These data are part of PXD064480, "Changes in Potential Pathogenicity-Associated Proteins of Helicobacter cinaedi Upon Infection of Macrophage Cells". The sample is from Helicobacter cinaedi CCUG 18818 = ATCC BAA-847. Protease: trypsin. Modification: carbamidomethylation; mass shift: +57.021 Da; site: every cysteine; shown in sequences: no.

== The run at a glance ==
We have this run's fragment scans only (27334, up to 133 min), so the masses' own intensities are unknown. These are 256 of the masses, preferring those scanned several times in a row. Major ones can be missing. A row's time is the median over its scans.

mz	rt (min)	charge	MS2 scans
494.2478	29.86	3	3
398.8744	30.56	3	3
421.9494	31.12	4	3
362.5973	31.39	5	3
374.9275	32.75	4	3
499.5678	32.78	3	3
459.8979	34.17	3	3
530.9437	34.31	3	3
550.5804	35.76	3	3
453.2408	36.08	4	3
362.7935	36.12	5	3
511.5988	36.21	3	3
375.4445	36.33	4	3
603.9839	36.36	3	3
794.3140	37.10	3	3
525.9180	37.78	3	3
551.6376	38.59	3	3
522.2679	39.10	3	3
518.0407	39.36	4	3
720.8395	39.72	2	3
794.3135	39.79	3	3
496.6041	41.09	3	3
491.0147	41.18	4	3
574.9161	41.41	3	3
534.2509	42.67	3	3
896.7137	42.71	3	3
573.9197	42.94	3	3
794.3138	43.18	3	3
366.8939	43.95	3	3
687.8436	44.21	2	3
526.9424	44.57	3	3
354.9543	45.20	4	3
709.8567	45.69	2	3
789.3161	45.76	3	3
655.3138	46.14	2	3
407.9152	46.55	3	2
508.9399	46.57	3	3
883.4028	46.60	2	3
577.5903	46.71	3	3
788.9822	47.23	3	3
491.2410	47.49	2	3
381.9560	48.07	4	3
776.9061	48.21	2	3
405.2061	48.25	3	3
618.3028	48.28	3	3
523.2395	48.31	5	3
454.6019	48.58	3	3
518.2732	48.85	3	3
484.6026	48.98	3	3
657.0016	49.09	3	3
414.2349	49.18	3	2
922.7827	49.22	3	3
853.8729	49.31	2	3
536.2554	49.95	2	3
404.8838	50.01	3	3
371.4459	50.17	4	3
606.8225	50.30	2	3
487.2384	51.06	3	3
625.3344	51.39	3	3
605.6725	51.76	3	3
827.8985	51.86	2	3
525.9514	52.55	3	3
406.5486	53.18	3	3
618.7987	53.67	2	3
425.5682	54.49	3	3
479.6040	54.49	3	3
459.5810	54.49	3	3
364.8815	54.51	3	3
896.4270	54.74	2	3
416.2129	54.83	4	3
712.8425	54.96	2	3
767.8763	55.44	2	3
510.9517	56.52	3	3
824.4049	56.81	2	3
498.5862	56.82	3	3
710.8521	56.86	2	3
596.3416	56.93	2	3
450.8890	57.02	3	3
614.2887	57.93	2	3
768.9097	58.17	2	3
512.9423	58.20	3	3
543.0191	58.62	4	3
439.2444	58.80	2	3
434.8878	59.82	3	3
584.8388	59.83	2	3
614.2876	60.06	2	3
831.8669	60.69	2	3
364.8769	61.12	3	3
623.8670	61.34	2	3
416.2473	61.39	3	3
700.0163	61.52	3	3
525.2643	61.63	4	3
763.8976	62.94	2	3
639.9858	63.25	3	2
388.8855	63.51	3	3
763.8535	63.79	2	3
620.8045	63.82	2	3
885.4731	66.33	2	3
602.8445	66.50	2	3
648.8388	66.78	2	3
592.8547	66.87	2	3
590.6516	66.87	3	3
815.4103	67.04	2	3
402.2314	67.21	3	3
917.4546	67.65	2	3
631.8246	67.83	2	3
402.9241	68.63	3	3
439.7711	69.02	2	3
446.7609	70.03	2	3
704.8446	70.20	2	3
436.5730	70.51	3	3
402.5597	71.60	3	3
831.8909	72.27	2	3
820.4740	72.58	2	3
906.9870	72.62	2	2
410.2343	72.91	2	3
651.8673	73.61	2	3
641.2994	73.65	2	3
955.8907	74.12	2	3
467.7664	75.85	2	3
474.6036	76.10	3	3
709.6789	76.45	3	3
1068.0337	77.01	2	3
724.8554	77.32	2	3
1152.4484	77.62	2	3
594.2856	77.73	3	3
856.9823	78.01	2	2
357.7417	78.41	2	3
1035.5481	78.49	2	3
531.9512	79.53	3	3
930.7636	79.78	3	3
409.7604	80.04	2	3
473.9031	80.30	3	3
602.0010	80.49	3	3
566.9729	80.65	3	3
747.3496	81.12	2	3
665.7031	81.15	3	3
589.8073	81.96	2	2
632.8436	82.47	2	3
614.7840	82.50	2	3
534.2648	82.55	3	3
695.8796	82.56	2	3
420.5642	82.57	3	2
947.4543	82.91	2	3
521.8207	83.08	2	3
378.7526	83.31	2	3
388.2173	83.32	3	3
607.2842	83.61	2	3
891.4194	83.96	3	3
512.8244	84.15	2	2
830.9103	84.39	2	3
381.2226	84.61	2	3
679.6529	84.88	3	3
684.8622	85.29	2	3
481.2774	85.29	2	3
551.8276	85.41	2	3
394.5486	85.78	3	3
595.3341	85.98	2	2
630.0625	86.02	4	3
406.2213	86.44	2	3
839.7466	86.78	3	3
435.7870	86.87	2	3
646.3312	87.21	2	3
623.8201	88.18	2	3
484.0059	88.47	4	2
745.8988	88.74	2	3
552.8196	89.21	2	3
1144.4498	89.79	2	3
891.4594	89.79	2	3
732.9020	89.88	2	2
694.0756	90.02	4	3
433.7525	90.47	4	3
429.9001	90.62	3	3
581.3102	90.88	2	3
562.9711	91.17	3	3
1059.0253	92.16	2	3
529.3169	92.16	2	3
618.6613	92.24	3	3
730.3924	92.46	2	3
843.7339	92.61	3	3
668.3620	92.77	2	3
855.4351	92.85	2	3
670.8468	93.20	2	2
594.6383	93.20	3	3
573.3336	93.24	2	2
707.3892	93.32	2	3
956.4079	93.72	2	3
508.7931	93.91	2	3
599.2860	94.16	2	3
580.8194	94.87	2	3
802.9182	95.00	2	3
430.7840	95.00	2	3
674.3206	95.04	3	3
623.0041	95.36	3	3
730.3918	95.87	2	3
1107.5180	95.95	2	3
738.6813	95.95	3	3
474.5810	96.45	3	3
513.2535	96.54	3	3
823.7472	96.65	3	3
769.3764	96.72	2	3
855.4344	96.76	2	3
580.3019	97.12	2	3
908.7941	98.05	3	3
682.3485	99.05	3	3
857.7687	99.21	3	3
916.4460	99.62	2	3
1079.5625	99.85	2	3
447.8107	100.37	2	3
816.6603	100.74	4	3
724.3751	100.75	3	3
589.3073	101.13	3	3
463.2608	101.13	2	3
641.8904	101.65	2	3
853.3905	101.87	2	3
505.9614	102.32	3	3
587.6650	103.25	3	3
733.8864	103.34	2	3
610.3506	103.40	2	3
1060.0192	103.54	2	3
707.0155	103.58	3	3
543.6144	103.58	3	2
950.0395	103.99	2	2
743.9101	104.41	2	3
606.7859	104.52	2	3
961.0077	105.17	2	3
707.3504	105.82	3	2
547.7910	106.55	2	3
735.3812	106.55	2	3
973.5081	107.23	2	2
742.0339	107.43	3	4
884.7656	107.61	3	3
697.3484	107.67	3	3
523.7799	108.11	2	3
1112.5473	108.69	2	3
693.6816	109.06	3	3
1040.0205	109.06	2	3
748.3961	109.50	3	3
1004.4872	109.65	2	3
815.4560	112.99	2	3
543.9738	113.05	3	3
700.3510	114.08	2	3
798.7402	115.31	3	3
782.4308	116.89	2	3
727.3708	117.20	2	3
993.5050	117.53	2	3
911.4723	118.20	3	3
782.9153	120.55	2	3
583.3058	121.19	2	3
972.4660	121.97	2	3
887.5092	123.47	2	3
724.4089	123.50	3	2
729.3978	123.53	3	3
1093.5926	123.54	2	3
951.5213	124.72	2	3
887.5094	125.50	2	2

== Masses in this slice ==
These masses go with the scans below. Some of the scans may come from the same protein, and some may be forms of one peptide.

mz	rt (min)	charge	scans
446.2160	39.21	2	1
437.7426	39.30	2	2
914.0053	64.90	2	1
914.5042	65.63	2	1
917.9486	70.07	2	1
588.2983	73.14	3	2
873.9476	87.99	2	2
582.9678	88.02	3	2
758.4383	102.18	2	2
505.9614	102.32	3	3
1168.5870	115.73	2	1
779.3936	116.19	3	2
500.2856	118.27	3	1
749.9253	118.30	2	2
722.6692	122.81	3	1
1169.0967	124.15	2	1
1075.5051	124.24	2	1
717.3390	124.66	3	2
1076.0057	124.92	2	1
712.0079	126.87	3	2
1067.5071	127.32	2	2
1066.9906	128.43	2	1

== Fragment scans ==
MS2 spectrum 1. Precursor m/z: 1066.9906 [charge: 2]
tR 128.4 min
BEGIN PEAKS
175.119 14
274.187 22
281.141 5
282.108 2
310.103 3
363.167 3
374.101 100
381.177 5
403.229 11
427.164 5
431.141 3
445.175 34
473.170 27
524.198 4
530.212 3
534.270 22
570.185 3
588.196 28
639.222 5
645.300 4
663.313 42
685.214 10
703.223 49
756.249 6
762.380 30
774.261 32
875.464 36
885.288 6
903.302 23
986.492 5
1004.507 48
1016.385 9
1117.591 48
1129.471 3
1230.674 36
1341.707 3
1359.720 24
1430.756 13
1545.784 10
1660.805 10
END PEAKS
Fragment matches: y1+ +R (175.12); y2+ +V (274.19); y3+ +E (403.23); y4+ +M (534.27); y5+ +E (663.31); y6+ +V (762.38); y7+ +L (875.46); y8+ +E (1004.51); y9+ +L (1117.59); y10+ +L (1230.67); y11+ +E (1359.72); y12+ +A (1430.76); y13+ +D (1545.78); y14+ +D (1660.81); b3+ +(pyro)-QDM(ox) (374.10); b4+ +V (473.17); b5+ +D (588.20); b6+ +D (703.22); b7+ +A (774.26); b8+ +E (903.30); b9+ +L (1016.39); b10+ +L (1129.47); y5-H2O+ (645.30); y8-H2O+ (986.49); y11-H2O+ (1341.71); b3-CH4SO+ (310.10); b5-CH4SO+ (524.20); b5-H2O+ (570.19); b6-CH4SO+ (639.22); b6-H2O+ (685.21); b7-H2O+ (756.25); b8-H2O+ (885.29); a4+ (445.18); int. DDAE (431.14)
Candidate sequences:
1. (pyro)-QDM(ox)VDDAELLELVEMEVR [almost certain, 99%]
From: Elongation factor Tu (tuf, A0AAI8QHM7)

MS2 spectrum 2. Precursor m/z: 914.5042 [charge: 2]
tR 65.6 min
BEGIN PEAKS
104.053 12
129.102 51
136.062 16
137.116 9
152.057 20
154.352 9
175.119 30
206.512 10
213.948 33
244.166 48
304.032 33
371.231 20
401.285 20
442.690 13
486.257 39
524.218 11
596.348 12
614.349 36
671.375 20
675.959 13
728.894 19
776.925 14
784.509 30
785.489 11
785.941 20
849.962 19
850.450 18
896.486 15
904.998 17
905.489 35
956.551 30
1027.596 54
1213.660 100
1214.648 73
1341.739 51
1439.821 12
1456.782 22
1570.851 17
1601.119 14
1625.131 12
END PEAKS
Fragment matches: y1+ +R (175.12); y3+ +LL (401.29); y7+ (784.51); y9+ +GD (956.55); y10+ +A (1027.60); y12+ +GE (1213.66); y13+ +K (1341.74); y14+ +D (1456.78); y14++ (728.89); y16++ +EL (849.96); b3+ +KEL (371.23); b4+ +D (486.26); b5+ +K (614.35); b6+ +G (671.38); y15-NH3++ (776.93); b5-H2O+ (596.35); p-H2O++ (905.00); p-NH3++ (905.49)
Candidate sequences:
1. KELDKGEAGDNVGILLR isolated at M+1 [almost certain, 99%]
From: Elongation factor Tu (tuf, A0AAI8QHM7)

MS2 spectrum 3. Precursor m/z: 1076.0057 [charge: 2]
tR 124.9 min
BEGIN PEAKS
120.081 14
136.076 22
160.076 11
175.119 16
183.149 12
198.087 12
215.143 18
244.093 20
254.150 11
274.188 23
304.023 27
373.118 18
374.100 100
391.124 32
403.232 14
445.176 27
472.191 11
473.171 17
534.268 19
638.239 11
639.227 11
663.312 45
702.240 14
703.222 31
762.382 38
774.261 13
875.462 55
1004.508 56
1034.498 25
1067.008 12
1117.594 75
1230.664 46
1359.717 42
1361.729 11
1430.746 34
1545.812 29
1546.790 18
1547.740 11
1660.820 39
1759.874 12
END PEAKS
Fragment matches: y1+ +R (175.12); y2+ +V (274.19); y3+ +E (403.23); y4+ +M (534.27); y5+ +E (663.31); y6+ +V (762.38); y7+ +L (875.46); y8+ +E (1004.51); y9+ +L (1117.59); y10+ +L (1230.66); y11+ +E (1359.72); y12+ +A (1430.75); y14+ +DD (1660.82); y15+ +V (1759.87); b2+ +QD (244.09); b3+ +M(ox) (391.12); b3-H2O+ (373.12); b3-NH3+ (374.10); b4-H2O+ (472.19); b4-NH3+ (473.17); b6-H2O+ (702.24); b6-NH3+ (703.22); b7-NH3+ (774.26)
Candidate sequences:
1. QDM(ox)VDDAELLELVEMEVR isolated at M+1 [almost certain, 99%]
From: Elongation factor Tu (tuf, A0AAI8QHM7)

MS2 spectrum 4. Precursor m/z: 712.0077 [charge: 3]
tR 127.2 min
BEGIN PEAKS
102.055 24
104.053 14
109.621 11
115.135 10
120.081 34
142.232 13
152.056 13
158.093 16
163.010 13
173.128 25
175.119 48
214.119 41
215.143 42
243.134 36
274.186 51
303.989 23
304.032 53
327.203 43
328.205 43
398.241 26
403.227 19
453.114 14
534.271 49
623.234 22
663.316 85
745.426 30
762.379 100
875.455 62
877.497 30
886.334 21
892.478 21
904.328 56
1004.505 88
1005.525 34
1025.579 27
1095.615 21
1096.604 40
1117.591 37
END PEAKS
Relative to scan 1, the neutral mass is about 1.03 Da heavier. The peaks in common include scan 1's y2+, y3+, y4+, y5+, y6+, y7+, y8+ and y9+. Moved by the same mass: that scan's b8+ to 904.33.
Fragment matches: y1+ +R (175.12); y2+ +V (274.19); y3+ +E (403.23); y4+ +M (534.27); y5+ +E (663.32); y6+ +V (762.38); y7+ +L (875.46); y8+ +E (1004.51); y9+ +L (1117.59); b8+ (904.33); y1-NH3+ (158.09); b8-H2O+ (886.33); int. EL (243.13); imm(E) (102.06); imm(M) (104.05)
Candidate sequences:
1. QDMVDDAELLELVEMEVR [almost certain, 99%]
From: Elongation factor Tu (tuf, A0AAI8QHM7)

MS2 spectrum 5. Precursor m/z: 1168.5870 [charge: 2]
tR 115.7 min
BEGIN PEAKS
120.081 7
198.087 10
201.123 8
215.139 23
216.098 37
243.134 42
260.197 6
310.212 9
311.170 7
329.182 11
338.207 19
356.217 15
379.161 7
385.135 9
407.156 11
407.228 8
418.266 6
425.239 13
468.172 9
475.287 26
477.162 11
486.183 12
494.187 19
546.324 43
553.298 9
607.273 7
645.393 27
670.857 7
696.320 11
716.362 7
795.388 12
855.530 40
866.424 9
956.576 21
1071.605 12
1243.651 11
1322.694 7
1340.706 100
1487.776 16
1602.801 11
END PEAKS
Fragment matches: y2+ +LK (260.20); y4+ +SA (418.27); y5+ +G (475.29); y6+ +A (546.32); y7+ +V (645.39); y9+ +PI (855.53); y10+ +T (956.58); y11+ +D (1071.61); y13+ +GD (1243.65); y14+ +P (1340.71); y14++ (670.86); y15+ +F (1487.78); y16+ +D (1602.80); b2+ +EL (243.13); b3+ +L (356.22); y14-H2O+ (1322.69); b3-H2O+ (338.21); b4-H2O+ (425.24); b5-H2O+ (553.30); b6-H2O+ (716.36); a2+ (215.14); int. SQ-H2O (198.09); int. LS (201.12); int. SQ (216.10); int. PIV (310.21); int. LSQ-H2O (311.17); int. LSQ (329.18); int. SQY (379.16); int. PGDD (385.14); int. QYD (407.16); int. PGDDT (486.18); int. SQYD (494.19); imm(F) (120.08)
Candidate sequences:
1. ELLSQYDFPGDDTPIVAGSALK [almost certain, 99%]
From: Elongation factor Tu (tuf, A0AAI8QHM7)

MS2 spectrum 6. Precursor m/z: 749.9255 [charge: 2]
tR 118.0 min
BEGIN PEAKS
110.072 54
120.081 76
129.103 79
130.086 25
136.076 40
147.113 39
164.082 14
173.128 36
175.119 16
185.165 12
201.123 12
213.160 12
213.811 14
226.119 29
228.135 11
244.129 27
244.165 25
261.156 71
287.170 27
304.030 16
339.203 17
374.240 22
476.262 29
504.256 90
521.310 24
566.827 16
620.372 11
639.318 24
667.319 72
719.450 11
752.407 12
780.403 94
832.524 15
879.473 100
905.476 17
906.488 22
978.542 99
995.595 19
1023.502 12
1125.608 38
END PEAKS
Fragment matches: y1+ +K (147.11); y2+ +N (261.16); y3+ +L (374.24); y4+ +F (521.31); y5+ +V (620.37); y6+ +V (719.45); y7+ +I (832.52); y8+ +Y (995.60); y9++ +H (566.83); b5+ (504.26); b6+ +Y (667.32); b7+ +I (780.40); b8+ +V (879.47); b9+ +V (978.54); b10+ +F (1125.61); y1-H2O+ (129.10); y1-NH3+ (130.09); y2-NH3+ (244.13); a5+ (476.26); a7+ (752.41); int. IV-CO (185.17); int. IV (213.16); int. LN (228.14); imm(H) (110.07); imm(F) (120.08); imm(Y) (136.08)
Candidate sequences:
1. (pyro)-QVGVHYIVVFLNK [almost certain, 99%]
From: Elongation factor Tu (tuf, A0AAI8QHM7)

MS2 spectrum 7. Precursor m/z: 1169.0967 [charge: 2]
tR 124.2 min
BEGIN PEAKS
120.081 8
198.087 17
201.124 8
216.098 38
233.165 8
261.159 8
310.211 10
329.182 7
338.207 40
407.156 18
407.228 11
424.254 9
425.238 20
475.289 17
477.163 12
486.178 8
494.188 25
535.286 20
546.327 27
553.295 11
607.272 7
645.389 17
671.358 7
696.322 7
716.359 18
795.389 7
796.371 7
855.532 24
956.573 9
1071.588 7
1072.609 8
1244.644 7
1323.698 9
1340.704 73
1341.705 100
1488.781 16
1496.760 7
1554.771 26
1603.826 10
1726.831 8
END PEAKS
Fragment matches: y5+ (475.29); y6+ +A (546.33); y7+ +V (645.39); y9+ +PI (855.53); y10+ +T (956.57); y11+ +D (1071.59); y14+ +PGD (1340.70); y14-NH3+ (1323.70); b3-H2O+ (338.21); b4-H2O+ (425.24); b5-H2O+ (553.30); b6-H2O+ (716.36); int. SQ-H2O (198.09); int. LS (201.12); int. SQ (216.10); int. PIV (310.21); int. LSQ (329.18); int. QYD (407.16); int. SQYD (494.19); imm(F) (120.08); y14+ iso1 (1341.71)
Candidate sequences:
1. ELLSQYDFPGDDTPIVAGSALK isolated at M+1 [highly likely, 90%]
From: Elongation factor Tu (tuf, A0AAI8QHM7)

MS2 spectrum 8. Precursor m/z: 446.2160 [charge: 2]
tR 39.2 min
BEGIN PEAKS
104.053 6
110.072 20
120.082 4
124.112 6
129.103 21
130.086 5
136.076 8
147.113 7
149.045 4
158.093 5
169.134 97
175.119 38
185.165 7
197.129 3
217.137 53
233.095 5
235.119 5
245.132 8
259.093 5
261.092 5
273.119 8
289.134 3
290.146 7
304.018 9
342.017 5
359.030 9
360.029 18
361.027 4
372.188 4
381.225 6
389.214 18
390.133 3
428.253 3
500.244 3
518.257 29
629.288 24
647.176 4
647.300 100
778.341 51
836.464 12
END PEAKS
Fragment matches: y1+ +R (175.12); y2+ +D (290.15); y3+ +V (389.21); y4+ +E (518.26); y5+ +E (647.30); y6+ +M (778.34); b2+ +LM (245.13); y1-NH3+ (158.09); y2-NH3+ (273.12); y3-NH3+ (372.19); y4-H2O+ (500.24); y5-H2O+ (629.29); a2+ (217.14); int. ME-CO (233.10); int. EE (259.09); int. ME (261.09); int. MEE (390.13); imm(M) (104.05)
Candidate sequences:
1. LMEEVDR [almost certain, 99%]
From: Elongation factor Tu (tuf, A0AAI8QHM7)

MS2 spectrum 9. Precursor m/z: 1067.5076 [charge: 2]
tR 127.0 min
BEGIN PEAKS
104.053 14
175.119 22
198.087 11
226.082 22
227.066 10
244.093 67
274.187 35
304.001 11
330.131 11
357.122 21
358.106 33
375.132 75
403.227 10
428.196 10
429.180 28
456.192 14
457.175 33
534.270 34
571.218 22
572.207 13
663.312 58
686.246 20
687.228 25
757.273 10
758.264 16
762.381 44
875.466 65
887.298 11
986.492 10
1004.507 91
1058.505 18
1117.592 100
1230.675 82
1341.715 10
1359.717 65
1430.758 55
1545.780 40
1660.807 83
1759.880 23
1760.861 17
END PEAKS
The same neutral mass as scan 4, at another charge and at about the same time. The peaks in common include that scan's y2+, y3+, y4+, y5+, y6+, y7+, y8+ and y9+.
Fragment matches: y1+ +R (175.12); y2+ +V (274.19); y3+ +E (403.23); y4+ +M (534.27); y5+ +E (663.31); y6+ +V (762.38); y7+ +L (875.47); y8+ +E (1004.51); y9+ +L (1117.59); y10+ +L (1230.68); y11+ +E (1359.72); y12+ +A (1430.76); y13+ +D (1545.78); y14+ +D (1660.81); y15+ +V (1759.88); b2+ +QD (244.09); b3+ +M (375.13); y8-H2O+ (986.49); y11-H2O+ (1341.72); b2-H2O+ (226.08); b2-NH3+ (227.07); b3-H2O+ (357.12); b3-NH3+ (358.11); b4-H2O+ (456.19); b4-NH3+ (457.18); b5-H2O+ (571.22); b5-NH3+ (572.21); b6-H2O+ (686.25); b6-NH3+ (687.23); b7-NH3+ (758.26); p-H2O++ (1058.51); int. VDD (330.13); imm(M) (104.05)
Candidate sequences:
1. QDMVDDAELLELVEMEVR [almost certain, 99%]
From: Elongation factor Tu (tuf, A0AAI8QHM7)

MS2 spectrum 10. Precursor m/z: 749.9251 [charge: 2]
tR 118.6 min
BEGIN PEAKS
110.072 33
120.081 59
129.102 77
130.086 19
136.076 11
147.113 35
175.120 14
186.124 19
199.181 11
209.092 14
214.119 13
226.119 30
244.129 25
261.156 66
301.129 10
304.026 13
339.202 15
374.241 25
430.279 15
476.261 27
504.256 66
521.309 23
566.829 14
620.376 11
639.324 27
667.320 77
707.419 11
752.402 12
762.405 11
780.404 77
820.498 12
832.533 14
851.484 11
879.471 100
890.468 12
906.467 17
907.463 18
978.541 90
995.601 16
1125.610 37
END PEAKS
Same precursor as scan 6. Shared peaks include scan 6's y1+, y2+, y3+, y4+, y5+, y7+, y8+ and y9++.
Fragment matches: y1+ +K (147.11); y2+ +N (261.16); y3+ +L (374.24); y4+ +F (521.31); y5+ +V (620.38); y7+ +IV (832.53); y8+ +Y (995.60); y9++ +H (566.83); b5+ (504.26); b6+ +Y (667.32); b7+ +I (780.40); b8+ +V (879.47); b9+ +V (978.54); b10+ +F (1125.61); y1-H2O+ (129.10); y1-NH3+ (130.09); y2-NH3+ (244.13); a5+ (476.26); a6+ (639.32); int. HY (301.13); imm(H) (110.07); imm(F) (120.08); imm(Y) (136.08)
Candidate sequences:
1. (pyro)-QVGVHYIVVFLNK [almost certain, 99%]
From: Elongation factor Tu (tuf, A0AAI8QHM7)

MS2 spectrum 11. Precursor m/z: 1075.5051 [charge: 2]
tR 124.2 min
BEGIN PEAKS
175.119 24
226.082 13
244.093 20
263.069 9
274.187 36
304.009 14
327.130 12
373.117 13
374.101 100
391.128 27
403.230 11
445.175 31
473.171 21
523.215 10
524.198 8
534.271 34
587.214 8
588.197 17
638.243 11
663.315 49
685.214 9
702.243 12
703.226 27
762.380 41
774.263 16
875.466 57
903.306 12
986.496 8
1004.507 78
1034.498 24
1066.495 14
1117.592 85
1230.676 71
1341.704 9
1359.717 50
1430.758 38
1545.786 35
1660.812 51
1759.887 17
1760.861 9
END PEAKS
Against scan 4, the neutral mass is about 15.99 Da heavier. The peaks in common include scan 4's y2+, y3+, y4+, y5+, y6+, y7+, y8+ and y9+.
Fragment matches: y1+ +R (175.12); y2+ +V (274.19); y3+ +E (403.23); y4+ +M (534.27); y5+ +E (663.32); y6+ +V (762.38); y7+ +L (875.47); y8+ +E (1004.51); y9+ +L (1117.59); y10+ +L (1230.68); y11+ +E (1359.72); y12+ +A (1430.76); y13+ +D (1545.79); y14+ +D (1660.81); y15+ +V (1759.89); b2+ +QD (244.09); b3+ +M(ox) (391.13); y8-H2O+ (986.50); y11-H2O+ (1341.70); b2-H2O+ (226.08); b3-CH4SO+ (327.13); b3-H2O+ (373.12); b3-NH3+ (374.10); b4-NH3+ (473.17); b5-H2O+ (587.21); b5-NH3+ (588.20); b6-H2O+ (702.24); b6-NH3+ (703.23); b7-NH3+ (774.26); b8-NH3+ (903.31); p-H2O++ (1066.50); int. DM(ox) (263.07)
Candidate sequences:
1. QDM(ox)VDDAELLELVEMEVR [almost certain, 99%]
From: Elongation factor Tu (tuf, A0AAI8QHM7)

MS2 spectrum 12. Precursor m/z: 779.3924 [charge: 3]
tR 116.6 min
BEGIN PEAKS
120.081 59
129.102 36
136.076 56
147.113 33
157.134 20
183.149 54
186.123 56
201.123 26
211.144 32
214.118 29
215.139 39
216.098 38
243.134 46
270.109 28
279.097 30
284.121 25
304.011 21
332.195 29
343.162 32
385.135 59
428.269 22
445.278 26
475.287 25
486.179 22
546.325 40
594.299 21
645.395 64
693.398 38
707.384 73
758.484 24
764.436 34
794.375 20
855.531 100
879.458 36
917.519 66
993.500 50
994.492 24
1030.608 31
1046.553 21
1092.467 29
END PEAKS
The same neutral mass as scan 5, at another charge. The peaks in common include scan 5's b2+, y5+, y6+, y7+ and y9+.
Fragment matches: y1+ +K (147.11); y5+ (475.29); y6+ +A (546.33); y7+ +V (645.40); y8+ +I (758.48); y9+ +P (855.53); y9++ (428.27); b2+ +EL (243.13); y1-H2O+ (129.10); y4-NH3++ (201.12); a2+ (215.14); int. AGS (216.10); int. PGD (270.11); int. PGDD (385.14); imm(F) (120.08); imm(Y) (136.08)
Candidate sequences:
1. ELLSQYDFPGDDTPIVAGSALK [highly likely, 90%]
From: Elongation factor Tu (tuf, A0AAI8QHM7)

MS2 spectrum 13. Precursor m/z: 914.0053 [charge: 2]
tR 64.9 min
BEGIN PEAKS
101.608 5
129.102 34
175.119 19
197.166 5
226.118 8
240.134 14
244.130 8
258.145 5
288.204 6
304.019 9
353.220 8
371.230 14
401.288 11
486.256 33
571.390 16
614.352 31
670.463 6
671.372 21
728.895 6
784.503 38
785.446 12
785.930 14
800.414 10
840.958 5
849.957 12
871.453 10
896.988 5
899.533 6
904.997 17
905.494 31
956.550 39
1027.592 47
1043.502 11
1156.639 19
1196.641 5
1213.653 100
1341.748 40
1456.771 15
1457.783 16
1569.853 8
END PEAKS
Fragment matches: y1+ +R (175.12); y2+ +L (288.20); y3+ +L (401.29); y5+ +GI (571.39); y6+ +V (670.46); y7+ +N (784.50); y8+ +D (899.53); y9+ +G (956.55); y10+ +A (1027.59); y11+ +E (1156.64); y12+ +G (1213.65); y13+ +K (1341.75); y14+ +D (1456.77); y14++ (728.90); y15+ +L (1569.85); y16++ +E (849.96); b2+ +KE (258.15); b3+ +L (371.23); b4+ +D (486.26); b5+ +K (614.35); b6+ +G (671.37); b7+ +E (800.41); b8+ +A (871.45); b10+ +GD (1043.50); y12-NH3+ (1196.64); y16-H2O++ (840.96); b2-H2O+ (240.13); b3-H2O+ (353.22); p-H2O++ (905.00); p-NH3++ (905.49); int. DK (244.13); y14+ iso1 (1457.78)
Candidate sequences:
1. KELDKGEAGDNVGILLR [almost certain, 99%]
From: Elongation factor Tu (tuf, A0AAI8QHM7)

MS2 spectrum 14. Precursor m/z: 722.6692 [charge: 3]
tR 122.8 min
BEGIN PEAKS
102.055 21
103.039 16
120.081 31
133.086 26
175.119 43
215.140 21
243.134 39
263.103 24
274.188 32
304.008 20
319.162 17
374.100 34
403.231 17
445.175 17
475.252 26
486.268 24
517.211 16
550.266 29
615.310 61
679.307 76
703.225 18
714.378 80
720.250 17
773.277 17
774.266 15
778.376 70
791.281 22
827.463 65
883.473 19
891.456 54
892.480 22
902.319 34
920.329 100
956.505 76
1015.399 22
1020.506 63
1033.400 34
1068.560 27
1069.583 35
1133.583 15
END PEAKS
Against scan 11, the neutral mass is about 15.99 Da heavier. Shared peaks include scan 11's y1+, y2+ and y3+. Moved by the same mass: that scan's y4+ to 550.27, y5+ to 679.31, y6+ to 778.38, y7+ to 891.46, y8+ to 1020.51.
Fragment matches: y1+ +R (175.12); y2+ +V (274.19); y3+ +E (403.23); y4+ +M(ox) (550.27); y5+ +E (679.31); y6+ +V (778.38); y7+ +L (891.46); y8+ +E (1020.51); y9+ +L (1133.58); b6+ (720.25); b7+ +A (791.28); b8+ +E (920.33); y4-CH4SO+ (486.27); y5-CH4SO+ (615.31); y6-CH4SO+ (714.38); y7-CH4SO+ (827.46); y8-CH4SO+ (956.51); y9-CH4SO+ (1069.58); b3-NH3+ (374.10); b6-NH3+ (703.23); b7-H2O+ (773.28); b7-NH3+ (774.27); b8-H2O+ (902.32); b9-H2O+ (1015.40); int. EL-CO (215.14); int. EL (243.13); imm(E) (102.06)
Candidate sequences:
1. QDM(ox)VDDAELLELVEM(ox)EVR [almost certain, 99%]
From: Elongation factor Tu (tuf, A0AAI8QHM7)

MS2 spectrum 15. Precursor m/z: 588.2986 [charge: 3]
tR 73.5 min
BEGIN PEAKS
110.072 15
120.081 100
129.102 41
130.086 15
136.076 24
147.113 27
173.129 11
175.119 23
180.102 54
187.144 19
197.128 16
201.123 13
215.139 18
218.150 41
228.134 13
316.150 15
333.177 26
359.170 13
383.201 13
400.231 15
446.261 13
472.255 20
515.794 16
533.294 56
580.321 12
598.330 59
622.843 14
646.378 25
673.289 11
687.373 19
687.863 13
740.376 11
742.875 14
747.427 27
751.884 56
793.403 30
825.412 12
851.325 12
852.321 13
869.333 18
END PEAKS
Fragment matches: y1+ +R (175.12); y3+ +PQ (400.23); y5+ +PT (598.33); y8++ +RYI (515.79); y10++ +VD (622.84); y12++ +EE (751.88); y3-NH3+ (383.20); y5-H2O+ (580.32); y12-H2O++ (742.88); b2-CH4SO+ (197.13); b7-CH4SO+ (825.41); imm(Y) (136.08)
Candidate sequences:
1. LM(ox)EEVDRYIPTPQR [almost certain, 99%]
From: Elongation factor Tu (tuf, A0AAI8QHM7)

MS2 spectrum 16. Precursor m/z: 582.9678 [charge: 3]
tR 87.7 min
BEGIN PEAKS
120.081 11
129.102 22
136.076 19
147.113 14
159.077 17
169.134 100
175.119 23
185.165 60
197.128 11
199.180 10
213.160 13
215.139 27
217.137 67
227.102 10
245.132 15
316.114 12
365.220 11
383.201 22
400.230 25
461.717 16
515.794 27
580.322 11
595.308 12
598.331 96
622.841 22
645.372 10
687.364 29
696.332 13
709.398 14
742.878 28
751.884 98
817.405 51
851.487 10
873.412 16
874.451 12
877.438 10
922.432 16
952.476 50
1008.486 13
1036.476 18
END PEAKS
Compared with scan 15, the neutral mass is about 15.99 Da lighter. Shared peaks include scan 15's y1+, y3+, y5+, y8++, y10++ and y12++.
Fragment matches: y1+ +R (175.12); y3+ +PQ (400.23); y5+ +PT (598.33); y8++ +RYI (515.79); y10++ +VD (622.84); y11++ +E (687.36); y12++ +E (751.88); y13++ +M (817.41); b2+ +LM (245.13); b7+ (873.41); b8+ +Y (1036.48); y3-NH3+ (383.20); y5-H2O+ (580.32); y12-H2O++ (742.88); a2+ (217.14); a8+ (1008.49); imm(Y) (136.08)
Candidate sequences:
1. LMEEVDRYIPTPQR [almost certain, 99%]
From: Elongation factor Tu (tuf, A0AAI8QHM7)

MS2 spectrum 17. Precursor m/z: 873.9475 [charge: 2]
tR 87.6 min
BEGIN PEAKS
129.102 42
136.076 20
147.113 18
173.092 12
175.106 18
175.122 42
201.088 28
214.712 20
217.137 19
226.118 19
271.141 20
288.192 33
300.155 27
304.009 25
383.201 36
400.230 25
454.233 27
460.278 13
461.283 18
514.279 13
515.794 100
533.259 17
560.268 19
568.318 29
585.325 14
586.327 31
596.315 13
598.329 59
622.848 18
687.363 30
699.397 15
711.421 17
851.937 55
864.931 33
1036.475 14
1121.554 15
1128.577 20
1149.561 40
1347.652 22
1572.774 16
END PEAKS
Same neutral mass as scan 16, in a different charge state and at about the same time. Recurring here: that scan's b8+, y1+, y3+, y5+, y8++, y10++ and y11++.
Fragment matches: y1+ +R (175.12); y3+ +PQ (400.23); y5+ +PT (598.33); y6+ +I (711.42); y8++ +RY (515.79); y10++ +VD (622.85); y11++ +E (687.36); b8+ (1036.48); b9+ +I (1149.56); b11+ +PT (1347.65); b13+ +PQ (1572.77); y3-NH3+ (383.20); y9-NH3+ (1128.58); a2+ (217.14); p-H2O++ (864.93); int. PQ (226.12); imm(Y) (136.08)
Candidate sequences:
1. LMEEVDRYIPTPQR [almost certain, 99%]
From: Elongation factor Tu (tuf, A0AAI8QHM7)

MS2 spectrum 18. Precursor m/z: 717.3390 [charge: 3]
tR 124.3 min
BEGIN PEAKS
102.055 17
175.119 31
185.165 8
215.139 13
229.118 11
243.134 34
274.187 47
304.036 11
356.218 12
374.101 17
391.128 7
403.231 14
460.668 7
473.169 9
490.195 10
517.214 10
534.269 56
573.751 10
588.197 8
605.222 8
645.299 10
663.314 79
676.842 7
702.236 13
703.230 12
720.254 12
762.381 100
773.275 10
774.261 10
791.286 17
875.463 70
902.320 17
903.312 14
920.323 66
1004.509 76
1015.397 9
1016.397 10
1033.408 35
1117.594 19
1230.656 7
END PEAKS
Same neutral mass as scan 11, in a different charge state and at about the same time. The peaks in common include scan 11's y3+, y4+, y5+, y6+, y7+, y8+, y9+ and y10+.
Fragment matches: y1+ +R (175.12); y2+ +V (274.19); y3+ +E (403.23); y4+ +M (534.27); y5+ +E (663.31); y6+ +V (762.38); y7+ +L (875.46); y8+ +E (1004.51); y9+ +L (1117.59); y10+ +L (1230.66); b3+ +QDM(ox) (391.13); b4+ +V (490.20); b5+ +D (605.22); b6+ +D (720.25); b7+ +A (791.29); b8+ +E (920.32); b9+ +L (1033.41); y5-H2O+ (645.30); b3-NH3+ (374.10); b4-NH3+ (473.17); b5-NH3+ (588.20); b6-H2O+ (702.24); b6-NH3+ (703.23); b7-H2O+ (773.28); b7-NH3+ (774.26); b8-H2O+ (902.32); b8-NH3+ (903.31); b9-H2O+ (1015.40); b9-NH3+ (1016.40); int. EL-CO (215.14); int. VE (229.12); int. EL (243.13); int. ELL (356.22); imm(E) (102.06)
Candidate sequences:
1. QDM(ox)VDDAELLELVEMEVR [almost certain, 99%]
From: Elongation factor Tu (tuf, A0AAI8QHM7)

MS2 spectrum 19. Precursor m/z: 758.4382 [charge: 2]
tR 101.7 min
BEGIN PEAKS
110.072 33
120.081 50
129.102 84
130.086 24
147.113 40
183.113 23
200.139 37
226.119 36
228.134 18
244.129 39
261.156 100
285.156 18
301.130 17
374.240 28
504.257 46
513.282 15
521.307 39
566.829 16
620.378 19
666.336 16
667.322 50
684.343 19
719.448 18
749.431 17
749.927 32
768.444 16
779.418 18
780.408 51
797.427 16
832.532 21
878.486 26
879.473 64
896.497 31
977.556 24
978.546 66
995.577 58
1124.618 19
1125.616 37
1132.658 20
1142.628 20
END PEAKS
Against scan 6, the neutral mass is about 17.03 Da heavier. Shared peaks include scan 6's y1+, y2+, y3+, y4+, y5+, y6+, y7+ and y9++. Moved by the same mass: scan 6's b6+ to 684.34, b7+ to 797.43, b8+ to 896.50, b9+ to 995.58, b10+ to 1142.63.
Fragment matches: y1+ +K (147.11); y2+ +N (261.16); y3+ +L (374.24); y4+ +F (521.31); y5+ +V (620.38); y6+ +V (719.45); y7+ +I (832.53); y9+ +HY (1132.66); y9++ (566.83); b2+ +QV (228.13); b3+ +G (285.16); b6+ +VHY (684.34); b7+ +I (797.43); b8+ +V (896.50); b9+ +V (995.58); b10+ +F (1142.63); y1-H2O+ (129.10); y1-NH3+ (130.09); y2-NH3+ (244.13); b5-NH3+ (504.26); b6-H2O+ (666.34); b6-NH3+ (667.32); b7-H2O+ (779.42); b7-NH3+ (780.41); b8-H2O+ (878.49); b8-NH3+ (879.47); b9-H2O+ (977.56); b9-NH3+ (978.55); b10-H2O+ (1124.62); b10-NH3+ (1125.62); a2+ (200.14); p-H2O++ (749.43); p-NH3++ (749.93); int. HY (301.13); int. VHYI (513.28); imm(H) (110.07); imm(F) (120.08)
Candidate sequences:
1. QVGVHYIVVFLNK [almost certain, 99%]
From: Elongation factor Tu (tuf, A0AAI8QHM7)

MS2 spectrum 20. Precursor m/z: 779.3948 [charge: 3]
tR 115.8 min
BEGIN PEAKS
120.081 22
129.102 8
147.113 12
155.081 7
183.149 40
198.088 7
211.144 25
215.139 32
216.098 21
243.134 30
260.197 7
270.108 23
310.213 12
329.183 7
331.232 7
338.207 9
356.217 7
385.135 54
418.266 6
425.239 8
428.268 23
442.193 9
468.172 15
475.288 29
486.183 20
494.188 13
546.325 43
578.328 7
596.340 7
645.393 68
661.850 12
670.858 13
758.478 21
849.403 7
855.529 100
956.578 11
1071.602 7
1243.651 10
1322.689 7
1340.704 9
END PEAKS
The same neutral mass as scan 5, in a different charge state and at about the same time. Shared peaks include that scan's y6+, y7+, y9+, y10+, y11+, y13+, y14+ and y14++.
Fragment matches: y1+ +K (147.11); y2+ +L (260.20); y3+ +A (331.23); y4+ +S (418.27); y5+ +G (475.29); y6+ +A (546.33); y7+ +V (645.39); y8+ +I (758.48); y9+ +P (855.53); y9++ (428.27); y10+ +T (956.58); y11+ +D (1071.60); y13+ +GD (1243.65); y14+ +P (1340.70); y14++ (670.86); b2+ +EL (243.13); b3+ +L (356.22); b7+ (849.40); y1-H2O+ (129.10); y14-H2O+ (1322.69); y14-H2O++ (661.85); b3-H2O+ (338.21); b4-H2O+ (425.24); a2+ (215.14); int. PG (155.08); int. PI-CO (183.15); int. SQ-H2O (198.09); int. PI (211.14); int. SQ (216.10); int. PGD (270.11); int. PIV (310.21); int. LSQ (329.18); int. PGDD (385.14); int. PGDDT (486.18); int. SQYD (494.19); imm(F) (120.08)
Candidate sequences:
1. ELLSQYDFPGDDTPIVAGSALK [almost certain, 99%]
From: Elongation factor Tu (tuf, A0AAI8QHM7)

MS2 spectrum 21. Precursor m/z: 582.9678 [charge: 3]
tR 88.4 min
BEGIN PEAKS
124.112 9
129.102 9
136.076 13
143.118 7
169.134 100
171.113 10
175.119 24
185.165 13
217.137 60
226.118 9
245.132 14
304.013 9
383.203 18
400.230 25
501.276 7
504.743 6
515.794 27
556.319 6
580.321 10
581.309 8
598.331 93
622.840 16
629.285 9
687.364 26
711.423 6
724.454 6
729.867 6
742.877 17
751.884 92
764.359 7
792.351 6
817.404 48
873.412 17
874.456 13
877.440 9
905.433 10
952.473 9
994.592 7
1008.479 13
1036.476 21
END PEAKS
Same precursor as scan 16. The peaks in common include that scan's y1+, y3+, y5+, y8++, y10++, y11++, y12++ and y13++.
Fragment matches: y1+ +R (175.12); y3+ +PQ (400.23); y4+ +T (501.28); y5+ +P (598.33); y8++ +RYI (515.79); y10++ +VD (622.84); y11++ +E (687.36); y12++ +E (751.88); y13++ +M (817.40); b2+ +LM (245.13); b7+ (873.41); b8+ +Y (1036.48); y3-NH3+ (383.20); y5-H2O+ (580.32); y5-NH3+ (581.31); y12-H2O++ (742.88); a2+ (217.14); a8+ (1008.48); int. PQ (226.12); imm(Y) (136.08)
Candidate sequences:
1. LMEEVDRYIPTPQR [almost certain, 99%]
From: Elongation factor Tu (tuf, A0AAI8QHM7)

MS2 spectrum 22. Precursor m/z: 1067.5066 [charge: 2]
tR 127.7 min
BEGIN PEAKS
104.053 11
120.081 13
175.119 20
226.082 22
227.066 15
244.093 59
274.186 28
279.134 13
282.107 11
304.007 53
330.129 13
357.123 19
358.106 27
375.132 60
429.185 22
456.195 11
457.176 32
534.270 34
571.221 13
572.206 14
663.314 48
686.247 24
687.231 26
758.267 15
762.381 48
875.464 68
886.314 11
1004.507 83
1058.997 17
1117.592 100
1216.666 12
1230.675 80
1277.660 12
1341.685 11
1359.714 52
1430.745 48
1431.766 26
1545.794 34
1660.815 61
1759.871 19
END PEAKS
The same precursor as scan 9. The peaks in common include that scan's y8+, y9+, y10+, y11+, y12+, y13+, y14+ and y15+.
Fragment matches: y1+ +R (175.12); y2+ +V (274.19); y4+ +ME (534.27); y5+ +E (663.31); y6+ +V (762.38); y7+ +L (875.46); y8+ +E (1004.51); y9+ +L (1117.59); y10+ +L (1230.68); y11+ +E (1359.71); y12+ +A (1430.75); y13+ +D (1545.79); y14+ +D (1660.82); y15+ +V (1759.87); b2+ +QD (244.09); b3+ +M (375.13); b2-H2O+ (226.08); b2-NH3+ (227.07); b3-H2O+ (357.12); b3-NH3+ (358.11); b4-H2O+ (456.20); b4-NH3+ (457.18); b5-H2O+ (571.22); b5-NH3+ (572.21); b6-H2O+ (686.25); b6-NH3+ (687.23); b7-NH3+ (758.27); b8-H2O+ (886.31); p-NH3++ (1059.00); int. VDD (330.13); imm(M) (104.05)
Candidate sequences:
1. QDMVDDAELLELVEMEVR [almost certain, 99%]
From: Elongation factor Tu (tuf, A0AAI8QHM7)

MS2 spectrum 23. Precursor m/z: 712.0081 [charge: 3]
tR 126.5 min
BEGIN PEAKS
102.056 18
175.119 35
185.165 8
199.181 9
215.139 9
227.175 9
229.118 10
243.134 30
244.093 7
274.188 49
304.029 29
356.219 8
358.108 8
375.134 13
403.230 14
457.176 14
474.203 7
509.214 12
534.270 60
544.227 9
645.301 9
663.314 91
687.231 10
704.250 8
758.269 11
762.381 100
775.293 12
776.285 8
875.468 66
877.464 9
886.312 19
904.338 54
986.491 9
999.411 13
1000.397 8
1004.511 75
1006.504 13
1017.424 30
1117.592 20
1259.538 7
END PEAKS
Same precursor as scan 4. Shared peaks include scan 4's y2+, y3+, y4+, y5+, y6+, y7+, y8+ and y9+.
Fragment matches: y1+ +R (175.12); y2+ +V (274.19); y3+ +E (403.23); y4+ +M (534.27); y5+ +E (663.31); y6+ +V (762.38); y7+ +L (875.47); y8+ +E (1004.51); y9+ +L (1117.59); b2+ +QD (244.09); b3+ +M (375.13); b4+ +V (474.20); b6+ +DD (704.25); b7+ +A (775.29); b8+ +E (904.34); b9+ +L (1017.42); b11+ +LE (1259.54); y5-H2O+ (645.30); y8-H2O+ (986.49); b3-NH3+ (358.11); b4-NH3+ (457.18); b6-NH3+ (687.23); b7-NH3+ (758.27); b9-H2O+ (999.41); b9-NH3+ (1000.40); int. LL-CO (199.18); int. EL-CO (215.14); int. LL (227.18); int. VE (229.12); int. EL (243.13); int. ELL (356.22); imm(E) (102.06)
Candidate sequences:
1. QDMVDDAELLELVEMEVR [almost certain, 99%]
From: Elongation factor Tu (tuf, A0AAI8QHM7)

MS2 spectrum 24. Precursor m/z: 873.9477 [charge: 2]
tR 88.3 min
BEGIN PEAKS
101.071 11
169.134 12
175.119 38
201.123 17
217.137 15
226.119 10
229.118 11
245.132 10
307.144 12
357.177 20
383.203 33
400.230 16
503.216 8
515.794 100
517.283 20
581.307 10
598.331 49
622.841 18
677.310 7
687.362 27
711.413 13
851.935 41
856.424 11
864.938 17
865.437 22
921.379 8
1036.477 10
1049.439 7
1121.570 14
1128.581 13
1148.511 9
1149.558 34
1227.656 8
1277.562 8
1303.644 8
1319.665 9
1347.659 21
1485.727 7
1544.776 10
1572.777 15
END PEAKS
The same precursor as scan 17. Recurring here: that scan's b13+, y1+, y3+, y5+, y6+, y8++, y10++ and y11++.
Fragment matches: y1+ +R (175.12); y3+ +PQ (400.23); y5+ +PT (598.33); y6+ +I (711.41); y8++ +RY (515.79); y10++ +VD (622.84); y11++ +E (687.36); b2+ +LM (245.13); b4+ +EE (503.22); b8+ (1036.48); b9+ +I (1149.56); b11+ +PT (1347.66); b13+ +PQ (1572.78); y3-NH3+ (383.20); y5-NH3+ (581.31); y9-NH3+ (1128.58); y10-NH3+ (1227.66); y12-NH3+ (1485.73); a2+ (217.14); a9+ (1121.57); a11+ (1319.67); a13+ (1544.78); p-H2O++ (864.94); p-NH3++ (865.44); int. PQ (226.12); imm(Q) (101.07)
Candidate sequences:
1. LMEEVDRYIPTPQR [almost certain, 99%]
From: Elongation factor Tu (tuf, A0AAI8QHM7)
Another precursor seems to contribute: DLQIEVQDECPICK, charge 2, m/z 873.91; its peaks: b2+ (229.12); y2+ (307.14); b3+ (357.18); y4+ (517.28); y5+ (677.31); y7+ (921.38); y8+ (1049.44); y9+ (1148.51)

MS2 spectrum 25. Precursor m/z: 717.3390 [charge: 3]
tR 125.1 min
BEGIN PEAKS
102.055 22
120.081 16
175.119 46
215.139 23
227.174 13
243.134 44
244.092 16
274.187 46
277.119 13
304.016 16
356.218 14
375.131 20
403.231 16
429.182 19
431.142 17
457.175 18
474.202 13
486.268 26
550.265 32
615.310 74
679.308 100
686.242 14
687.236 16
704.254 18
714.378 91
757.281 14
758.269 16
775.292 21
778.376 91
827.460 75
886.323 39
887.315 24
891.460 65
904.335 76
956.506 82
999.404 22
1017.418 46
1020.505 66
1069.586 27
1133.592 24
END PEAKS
Same precursor as scan 18. A modification may sit on another residue here, which would move the fragments between the two sites. Shared peaks include that scan's y1+, y2+ and y3+.
Fragment matches: y1+ +R (175.12); y2+ +V (274.19); y3+ +E (403.23); y4+ +M(ox) (550.27); y5+ +E (679.31); y6+ +V (778.38); y7+ +L (891.46); y8+ +E (1020.51); y9+ +L (1133.59); b2+ +QD (244.09); b3+ +M (375.13); b4+ +V (474.20); b6+ +DD (704.25); b7+ +A (775.29); b8+ +E (904.34); b9+ +L (1017.42); y4-CH4SO+ (486.27); y5-CH4SO+ (615.31); y6-CH4SO+ (714.38); y7-CH4SO+ (827.46); y8-CH4SO+ (956.51); y9-CH4SO+ (1069.59); b4-NH3+ (457.18); b6-H2O+ (686.24); b7-H2O+ (757.28); b7-NH3+ (758.27); b8-H2O+ (886.32); b8-NH3+ (887.32); b9-H2O+ (999.40); int. EL-CO (215.14); int. LL (227.17); int. EL (243.13); int. ELL (356.22); int. DDAE (431.14); imm(E) (102.06)
Candidate sequences:
1. QDMVDDAELLELVEM(ox)EVR [almost certain, 99%]
From: Elongation factor Tu (tuf, A0AAI8QHM7)

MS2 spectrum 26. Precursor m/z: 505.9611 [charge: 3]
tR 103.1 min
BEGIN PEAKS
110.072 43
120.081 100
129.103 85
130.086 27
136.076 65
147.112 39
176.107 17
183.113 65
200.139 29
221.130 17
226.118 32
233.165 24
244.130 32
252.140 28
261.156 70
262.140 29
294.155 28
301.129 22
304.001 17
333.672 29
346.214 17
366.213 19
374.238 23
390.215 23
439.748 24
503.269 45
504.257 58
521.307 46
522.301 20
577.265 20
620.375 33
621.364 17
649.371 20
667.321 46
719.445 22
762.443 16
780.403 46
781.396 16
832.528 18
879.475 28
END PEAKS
The same neutral mass as scan 19, at another charge. Recurring here: that scan's y1+, y2+, y3+, y4+, y5+, y6+ and y7+.
Fragment matches: y1+ +K (147.11); y2+ +N (261.16); y3+ +L (374.24); y4+ +F (521.31); y5+ +V (620.38); y6+ +V (719.45); y7+ +I (832.53); y1-H2O+ (129.10); y1-NH3+ (130.09); y2-NH3+ (244.13); b4-H2O+ (366.21); b5-H2O+ (503.27); b5-NH3+ (504.26); b5-H2O++ (252.14); b6-NH3+ (667.32); b6-H2O++ (333.67); b7-NH3+ (780.40); b7-H2O++ (390.22); b8-NH3+ (879.48); b8-H2O++ (439.75); a2+ (200.14); int. GVH (294.16); int. HY (301.13); int. VVF (346.21); imm(H) (110.07); imm(F) (120.08); imm(Y) (136.08)
Candidate sequences:
1. QVGVHYIVVFLNK [almost certain, 99%]
From: Elongation factor Tu (tuf, A0AAI8QHM7)

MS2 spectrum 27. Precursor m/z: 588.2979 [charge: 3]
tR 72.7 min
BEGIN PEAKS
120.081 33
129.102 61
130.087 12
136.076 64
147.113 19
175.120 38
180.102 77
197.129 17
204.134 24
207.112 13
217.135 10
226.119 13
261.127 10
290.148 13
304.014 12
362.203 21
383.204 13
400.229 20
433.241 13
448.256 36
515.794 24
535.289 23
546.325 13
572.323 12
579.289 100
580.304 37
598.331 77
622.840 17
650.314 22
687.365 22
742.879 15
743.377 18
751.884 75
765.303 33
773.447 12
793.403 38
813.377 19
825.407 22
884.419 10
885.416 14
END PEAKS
Same precursor as scan 15. The peaks in common include scan 15's y1+, y3+, y5+, y8++, y10++ and y12++.
Fragment matches: y1+ +R (175.12); y3+ +PQ (400.23); y5+ +PT (598.33); y8++ +RYI (515.79); y10++ +VD (622.84); y11++ +E (687.37); y12++ +E (751.88); y13++ +M(ox) (825.41); b2+ +LM(ox) (261.13); y3-NH3+ (383.20); y12-H2O++ (742.88); y12-NH3++ (743.38); y13-CH4SO++ (793.40); b2-CH4SO+ (197.13); imm(Y) (136.08)
Candidate sequences:
1. LM(ox)EEVDRYIPTPQR [almost certain, 99%]
From: Elongation factor Tu (tuf, A0AAI8QHM7)
Another precursor seems to contribute: GYKGEDDIAYDSPFGK, charge 3, m/z 587.94; its peaks: y1+ (147.11); y2+ (204.13); y4+ (448.26); y5+ (535.29); y6+ (650.31); b7+ (765.30); y7+ (813.38); y8+ (884.42)

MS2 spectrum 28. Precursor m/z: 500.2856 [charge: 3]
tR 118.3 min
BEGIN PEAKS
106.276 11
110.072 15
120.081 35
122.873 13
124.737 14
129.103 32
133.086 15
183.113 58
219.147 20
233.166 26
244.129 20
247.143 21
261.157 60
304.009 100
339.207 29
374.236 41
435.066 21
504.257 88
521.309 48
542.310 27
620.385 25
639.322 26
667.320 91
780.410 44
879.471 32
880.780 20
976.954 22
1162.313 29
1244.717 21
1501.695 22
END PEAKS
Same neutral mass as scan 10, at another charge and at about the same time. Shared peaks include that scan's b5+, b6+, b7+, b8+, y2+, y3+, y4+ and y5+.
Fragment matches: y2+ +NK (261.16); y3+ +L (374.24); y4+ +F (521.31); y5+ +V (620.39); b5+ (504.26); b6+ +Y (667.32); b7+ +I (780.41); b8+ +V (879.47); y1-H2O+ (129.10); y2-NH3+ (244.13); a2+ (183.11); a6+ (639.32); int. VF (247.14); imm(H) (110.07); imm(F) (120.08)
Candidate sequences:
1. (pyro)-QVGVHYIVVFLNK [almost certain, 99%]
From: Elongation factor Tu (tuf, A0AAI8QHM7)

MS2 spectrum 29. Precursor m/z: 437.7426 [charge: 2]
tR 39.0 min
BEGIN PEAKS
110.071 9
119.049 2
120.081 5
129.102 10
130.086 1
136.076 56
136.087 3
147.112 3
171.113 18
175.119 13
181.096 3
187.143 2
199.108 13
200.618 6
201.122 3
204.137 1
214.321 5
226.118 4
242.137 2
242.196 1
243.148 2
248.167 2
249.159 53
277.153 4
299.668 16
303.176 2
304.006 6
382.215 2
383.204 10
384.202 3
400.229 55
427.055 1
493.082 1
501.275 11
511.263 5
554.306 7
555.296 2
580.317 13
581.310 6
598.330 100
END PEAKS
Compared with scan 17, the neutral mass is about 872.41 Da lighter. The peaks in common include scan 17's y1+, y3+ and y5+. Shifted by that mass: that scan's b9+ to 277.15 (b2+ here).
Fragment matches: y1+ +R (175.12); y2+ +Q (303.18); y3+ +P (400.23); y4+ +T (501.28); y5+ +P (598.33); y5++ (299.67); b2+ +YI (277.15); y3-NH3+ (383.20); y4-H2O++ (242.14); y5-H2O+ (580.32); y5-NH3+ (581.31); a2+ (249.16); int. PT-CO (171.11); int. PT-H2O (181.10); int. PT (199.11); int. PQ (226.12); imm(Y) (136.08)
Candidate sequences:
1. YIPTPQR [almost certain, 99%]
From: Elongation factor Tu (tuf, A0AAI8QHM7)

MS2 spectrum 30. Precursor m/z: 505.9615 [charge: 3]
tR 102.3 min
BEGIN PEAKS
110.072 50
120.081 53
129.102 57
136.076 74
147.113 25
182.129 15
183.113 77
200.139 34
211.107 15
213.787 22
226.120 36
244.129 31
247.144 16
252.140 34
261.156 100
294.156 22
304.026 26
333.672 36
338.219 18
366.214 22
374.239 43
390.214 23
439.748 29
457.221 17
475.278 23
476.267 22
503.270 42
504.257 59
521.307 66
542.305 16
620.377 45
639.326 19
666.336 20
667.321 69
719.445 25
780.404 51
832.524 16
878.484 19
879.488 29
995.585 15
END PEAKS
The same neutral mass as scan 19, at another charge. Recurring here: scan 19's y1+, y2+, y3+, y4+, y5+, y6+ and y7+.
Fragment matches: y1+ +K (147.11); y2+ +N (261.16); y3+ +L (374.24); y4+ +F (521.31); y5+ +V (620.38); y6+ +V (719.45); y7+ +I (832.52); y1-H2O+ (129.10); y2-NH3+ (244.13); b2-NH3+ (211.11); b4-H2O+ (366.21); b5-H2O+ (503.27); b5-NH3+ (504.26); b5-H2O++ (252.14); b6-H2O+ (666.34); b6-NH3+ (667.32); b6-H2O++ (333.67); b7-NH3+ (780.40); b7-H2O++ (390.21); b8-H2O+ (878.48); b8-H2O++ (439.75); a2+ (200.14); int. VF (247.14); int. GVH (294.16); int. GVHY (457.22); imm(H) (110.07); imm(F) (120.08); imm(Y) (136.08)
Candidate sequences:
1. QVGVHYIVVFLNK [almost certain, 99%]
From: Elongation factor Tu (tuf, A0AAI8QHM7)

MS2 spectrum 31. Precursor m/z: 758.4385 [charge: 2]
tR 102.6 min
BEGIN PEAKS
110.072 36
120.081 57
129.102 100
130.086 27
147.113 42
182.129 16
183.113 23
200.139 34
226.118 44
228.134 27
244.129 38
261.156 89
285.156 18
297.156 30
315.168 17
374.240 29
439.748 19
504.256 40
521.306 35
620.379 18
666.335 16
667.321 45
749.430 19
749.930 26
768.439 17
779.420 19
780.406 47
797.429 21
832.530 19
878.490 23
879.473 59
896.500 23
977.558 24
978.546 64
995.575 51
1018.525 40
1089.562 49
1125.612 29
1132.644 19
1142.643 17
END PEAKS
The same neutral mass as scan 30, at another charge and at about the same time. Shared peaks include that scan's y1+, y2+, y3+, y4+, y5+ and y7+.
Fragment matches: y1+ +K (147.11); y2+ +N (261.16); y3+ +L (374.24); y4+ +F (521.31); y5+ +V (620.38); y7+ +IV (832.53); y9+ +HY (1132.64); b2+ +QV (228.13); b3+ +G (285.16); b7+ (797.43); b8+ +V (896.50); b9+ +V (995.58); b10+ +F (1142.64); y1-H2O+ (129.10); y1-NH3+ (130.09); y2-NH3+ (244.13); b5-NH3+ (504.26); b6-H2O+ (666.34); b6-NH3+ (667.32); b7-H2O+ (779.42); b7-NH3+ (780.41); b8-H2O+ (878.49); b8-NH3+ (879.47); b8-H2O++ (439.75); b9-H2O+ (977.56); b9-NH3+ (978.55); b10-NH3+ (1125.61); a2+ (200.14); p-H2O++ (749.43); p-NH3++ (749.93); imm(H) (110.07); imm(F) (120.08)
Candidate sequences:
1. QVGVHYIVVFLNK [almost certain, 99%]
From: Elongation factor Tu (tuf, A0AAI8QHM7)

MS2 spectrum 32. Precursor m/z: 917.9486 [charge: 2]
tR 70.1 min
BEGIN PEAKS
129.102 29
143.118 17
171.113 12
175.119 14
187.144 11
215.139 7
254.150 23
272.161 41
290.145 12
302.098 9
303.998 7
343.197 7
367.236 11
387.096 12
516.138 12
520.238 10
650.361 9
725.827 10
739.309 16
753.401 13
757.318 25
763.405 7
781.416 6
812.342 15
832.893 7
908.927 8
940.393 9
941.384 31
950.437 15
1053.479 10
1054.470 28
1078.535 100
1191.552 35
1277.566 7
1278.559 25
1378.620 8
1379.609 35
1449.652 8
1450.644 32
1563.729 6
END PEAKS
Fragment matches: y1+ +R (175.12); y2+ +N(deam) (290.15); y4+ +TE (520.24); y6+ +YE (812.34); y7+ +E (941.38); y8+ +I (1054.47); y10+ +SH (1278.56); y11+ +T (1379.61); y12+ +A (1450.64); y12++ (725.83); y13+ +I (1563.73); y14++ +T (832.89); b2+ +GI (171.11); b3+ +T (272.16); b8+ (781.42); b3-H2O+ (254.15); b4-H2O+ (367.24); b8-H2O+ (763.41); a2+ (143.12); int. IT-CO (187.14); int. IT (215.14)
Candidate sequences:
1. GITIATSHIEYETEN(deam)R [almost certain, 99%]
From: Elongation factor Tu (tuf, A0AAI8QHM7)

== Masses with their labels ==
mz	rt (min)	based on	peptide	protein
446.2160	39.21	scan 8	LMEEVDR	tuf
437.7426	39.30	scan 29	YIPTPQR	tuf
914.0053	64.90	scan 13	KELDKGEAGDNVGILLR	tuf
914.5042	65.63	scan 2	KELDKGEAGDNVGILLR isolated at M+1	tuf
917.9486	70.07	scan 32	GITIATSHIEYETEN(deam)R	tuf
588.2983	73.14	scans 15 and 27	LM(ox)EEVDRYIPTPQR	tuf
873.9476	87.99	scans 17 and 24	LMEEVDRYIPTPQR	tuf
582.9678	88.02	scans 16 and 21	LMEEVDRYIPTPQR	tuf
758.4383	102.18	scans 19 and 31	QVGVHYIVVFLNK	tuf
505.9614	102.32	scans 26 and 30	QVGVHYIVVFLNK	tuf
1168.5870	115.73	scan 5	ELLSQYDFPGDDTPIVAGSALK	tuf
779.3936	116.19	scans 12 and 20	ELLSQYDFPGDDTPIVAGSALK	tuf
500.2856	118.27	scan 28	(pyro)-QVGVHYIVVFLNK	tuf
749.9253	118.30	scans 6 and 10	(pyro)-QVGVHYIVVFLNK	tuf
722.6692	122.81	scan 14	QDM(ox)VDDAELLELVEM(ox)EVR	tuf
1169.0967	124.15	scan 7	ELLSQYDFPGDDTPIVAGSALK isolated at M+1	tuf
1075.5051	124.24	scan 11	QDM(ox)VDDAELLELVEMEVR	tuf
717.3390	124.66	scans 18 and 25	QDMVDDAELLELVEM(ox)EVR	tuf
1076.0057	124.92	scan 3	QDM(ox)VDDAELLELVEMEVR isolated at M+1	tuf
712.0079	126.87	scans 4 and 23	QDMVDDAELLELVEMEVR	tuf
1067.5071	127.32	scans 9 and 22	QDMVDDAELLELVEMEVR	tuf
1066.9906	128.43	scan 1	(pyro)-QDM(ox)VDDAELLELVEMEVR	tuf

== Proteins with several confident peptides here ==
- Scans 1, 2, 3, 4, 5, 6, 7, 8, 9, 10, 11, 12, 13, 14, 15, 16, 17, 18, 19, 20, 21, 22, 23, 24, 25, 26, 27, 28, 29, 30, 31 and 32: 8 peptides of Elongation factor Tu (tuf, A0AAI8QHM7). These scans cover residues 60-75, 125-177, 197-210 and 269-285 of its 399 residues.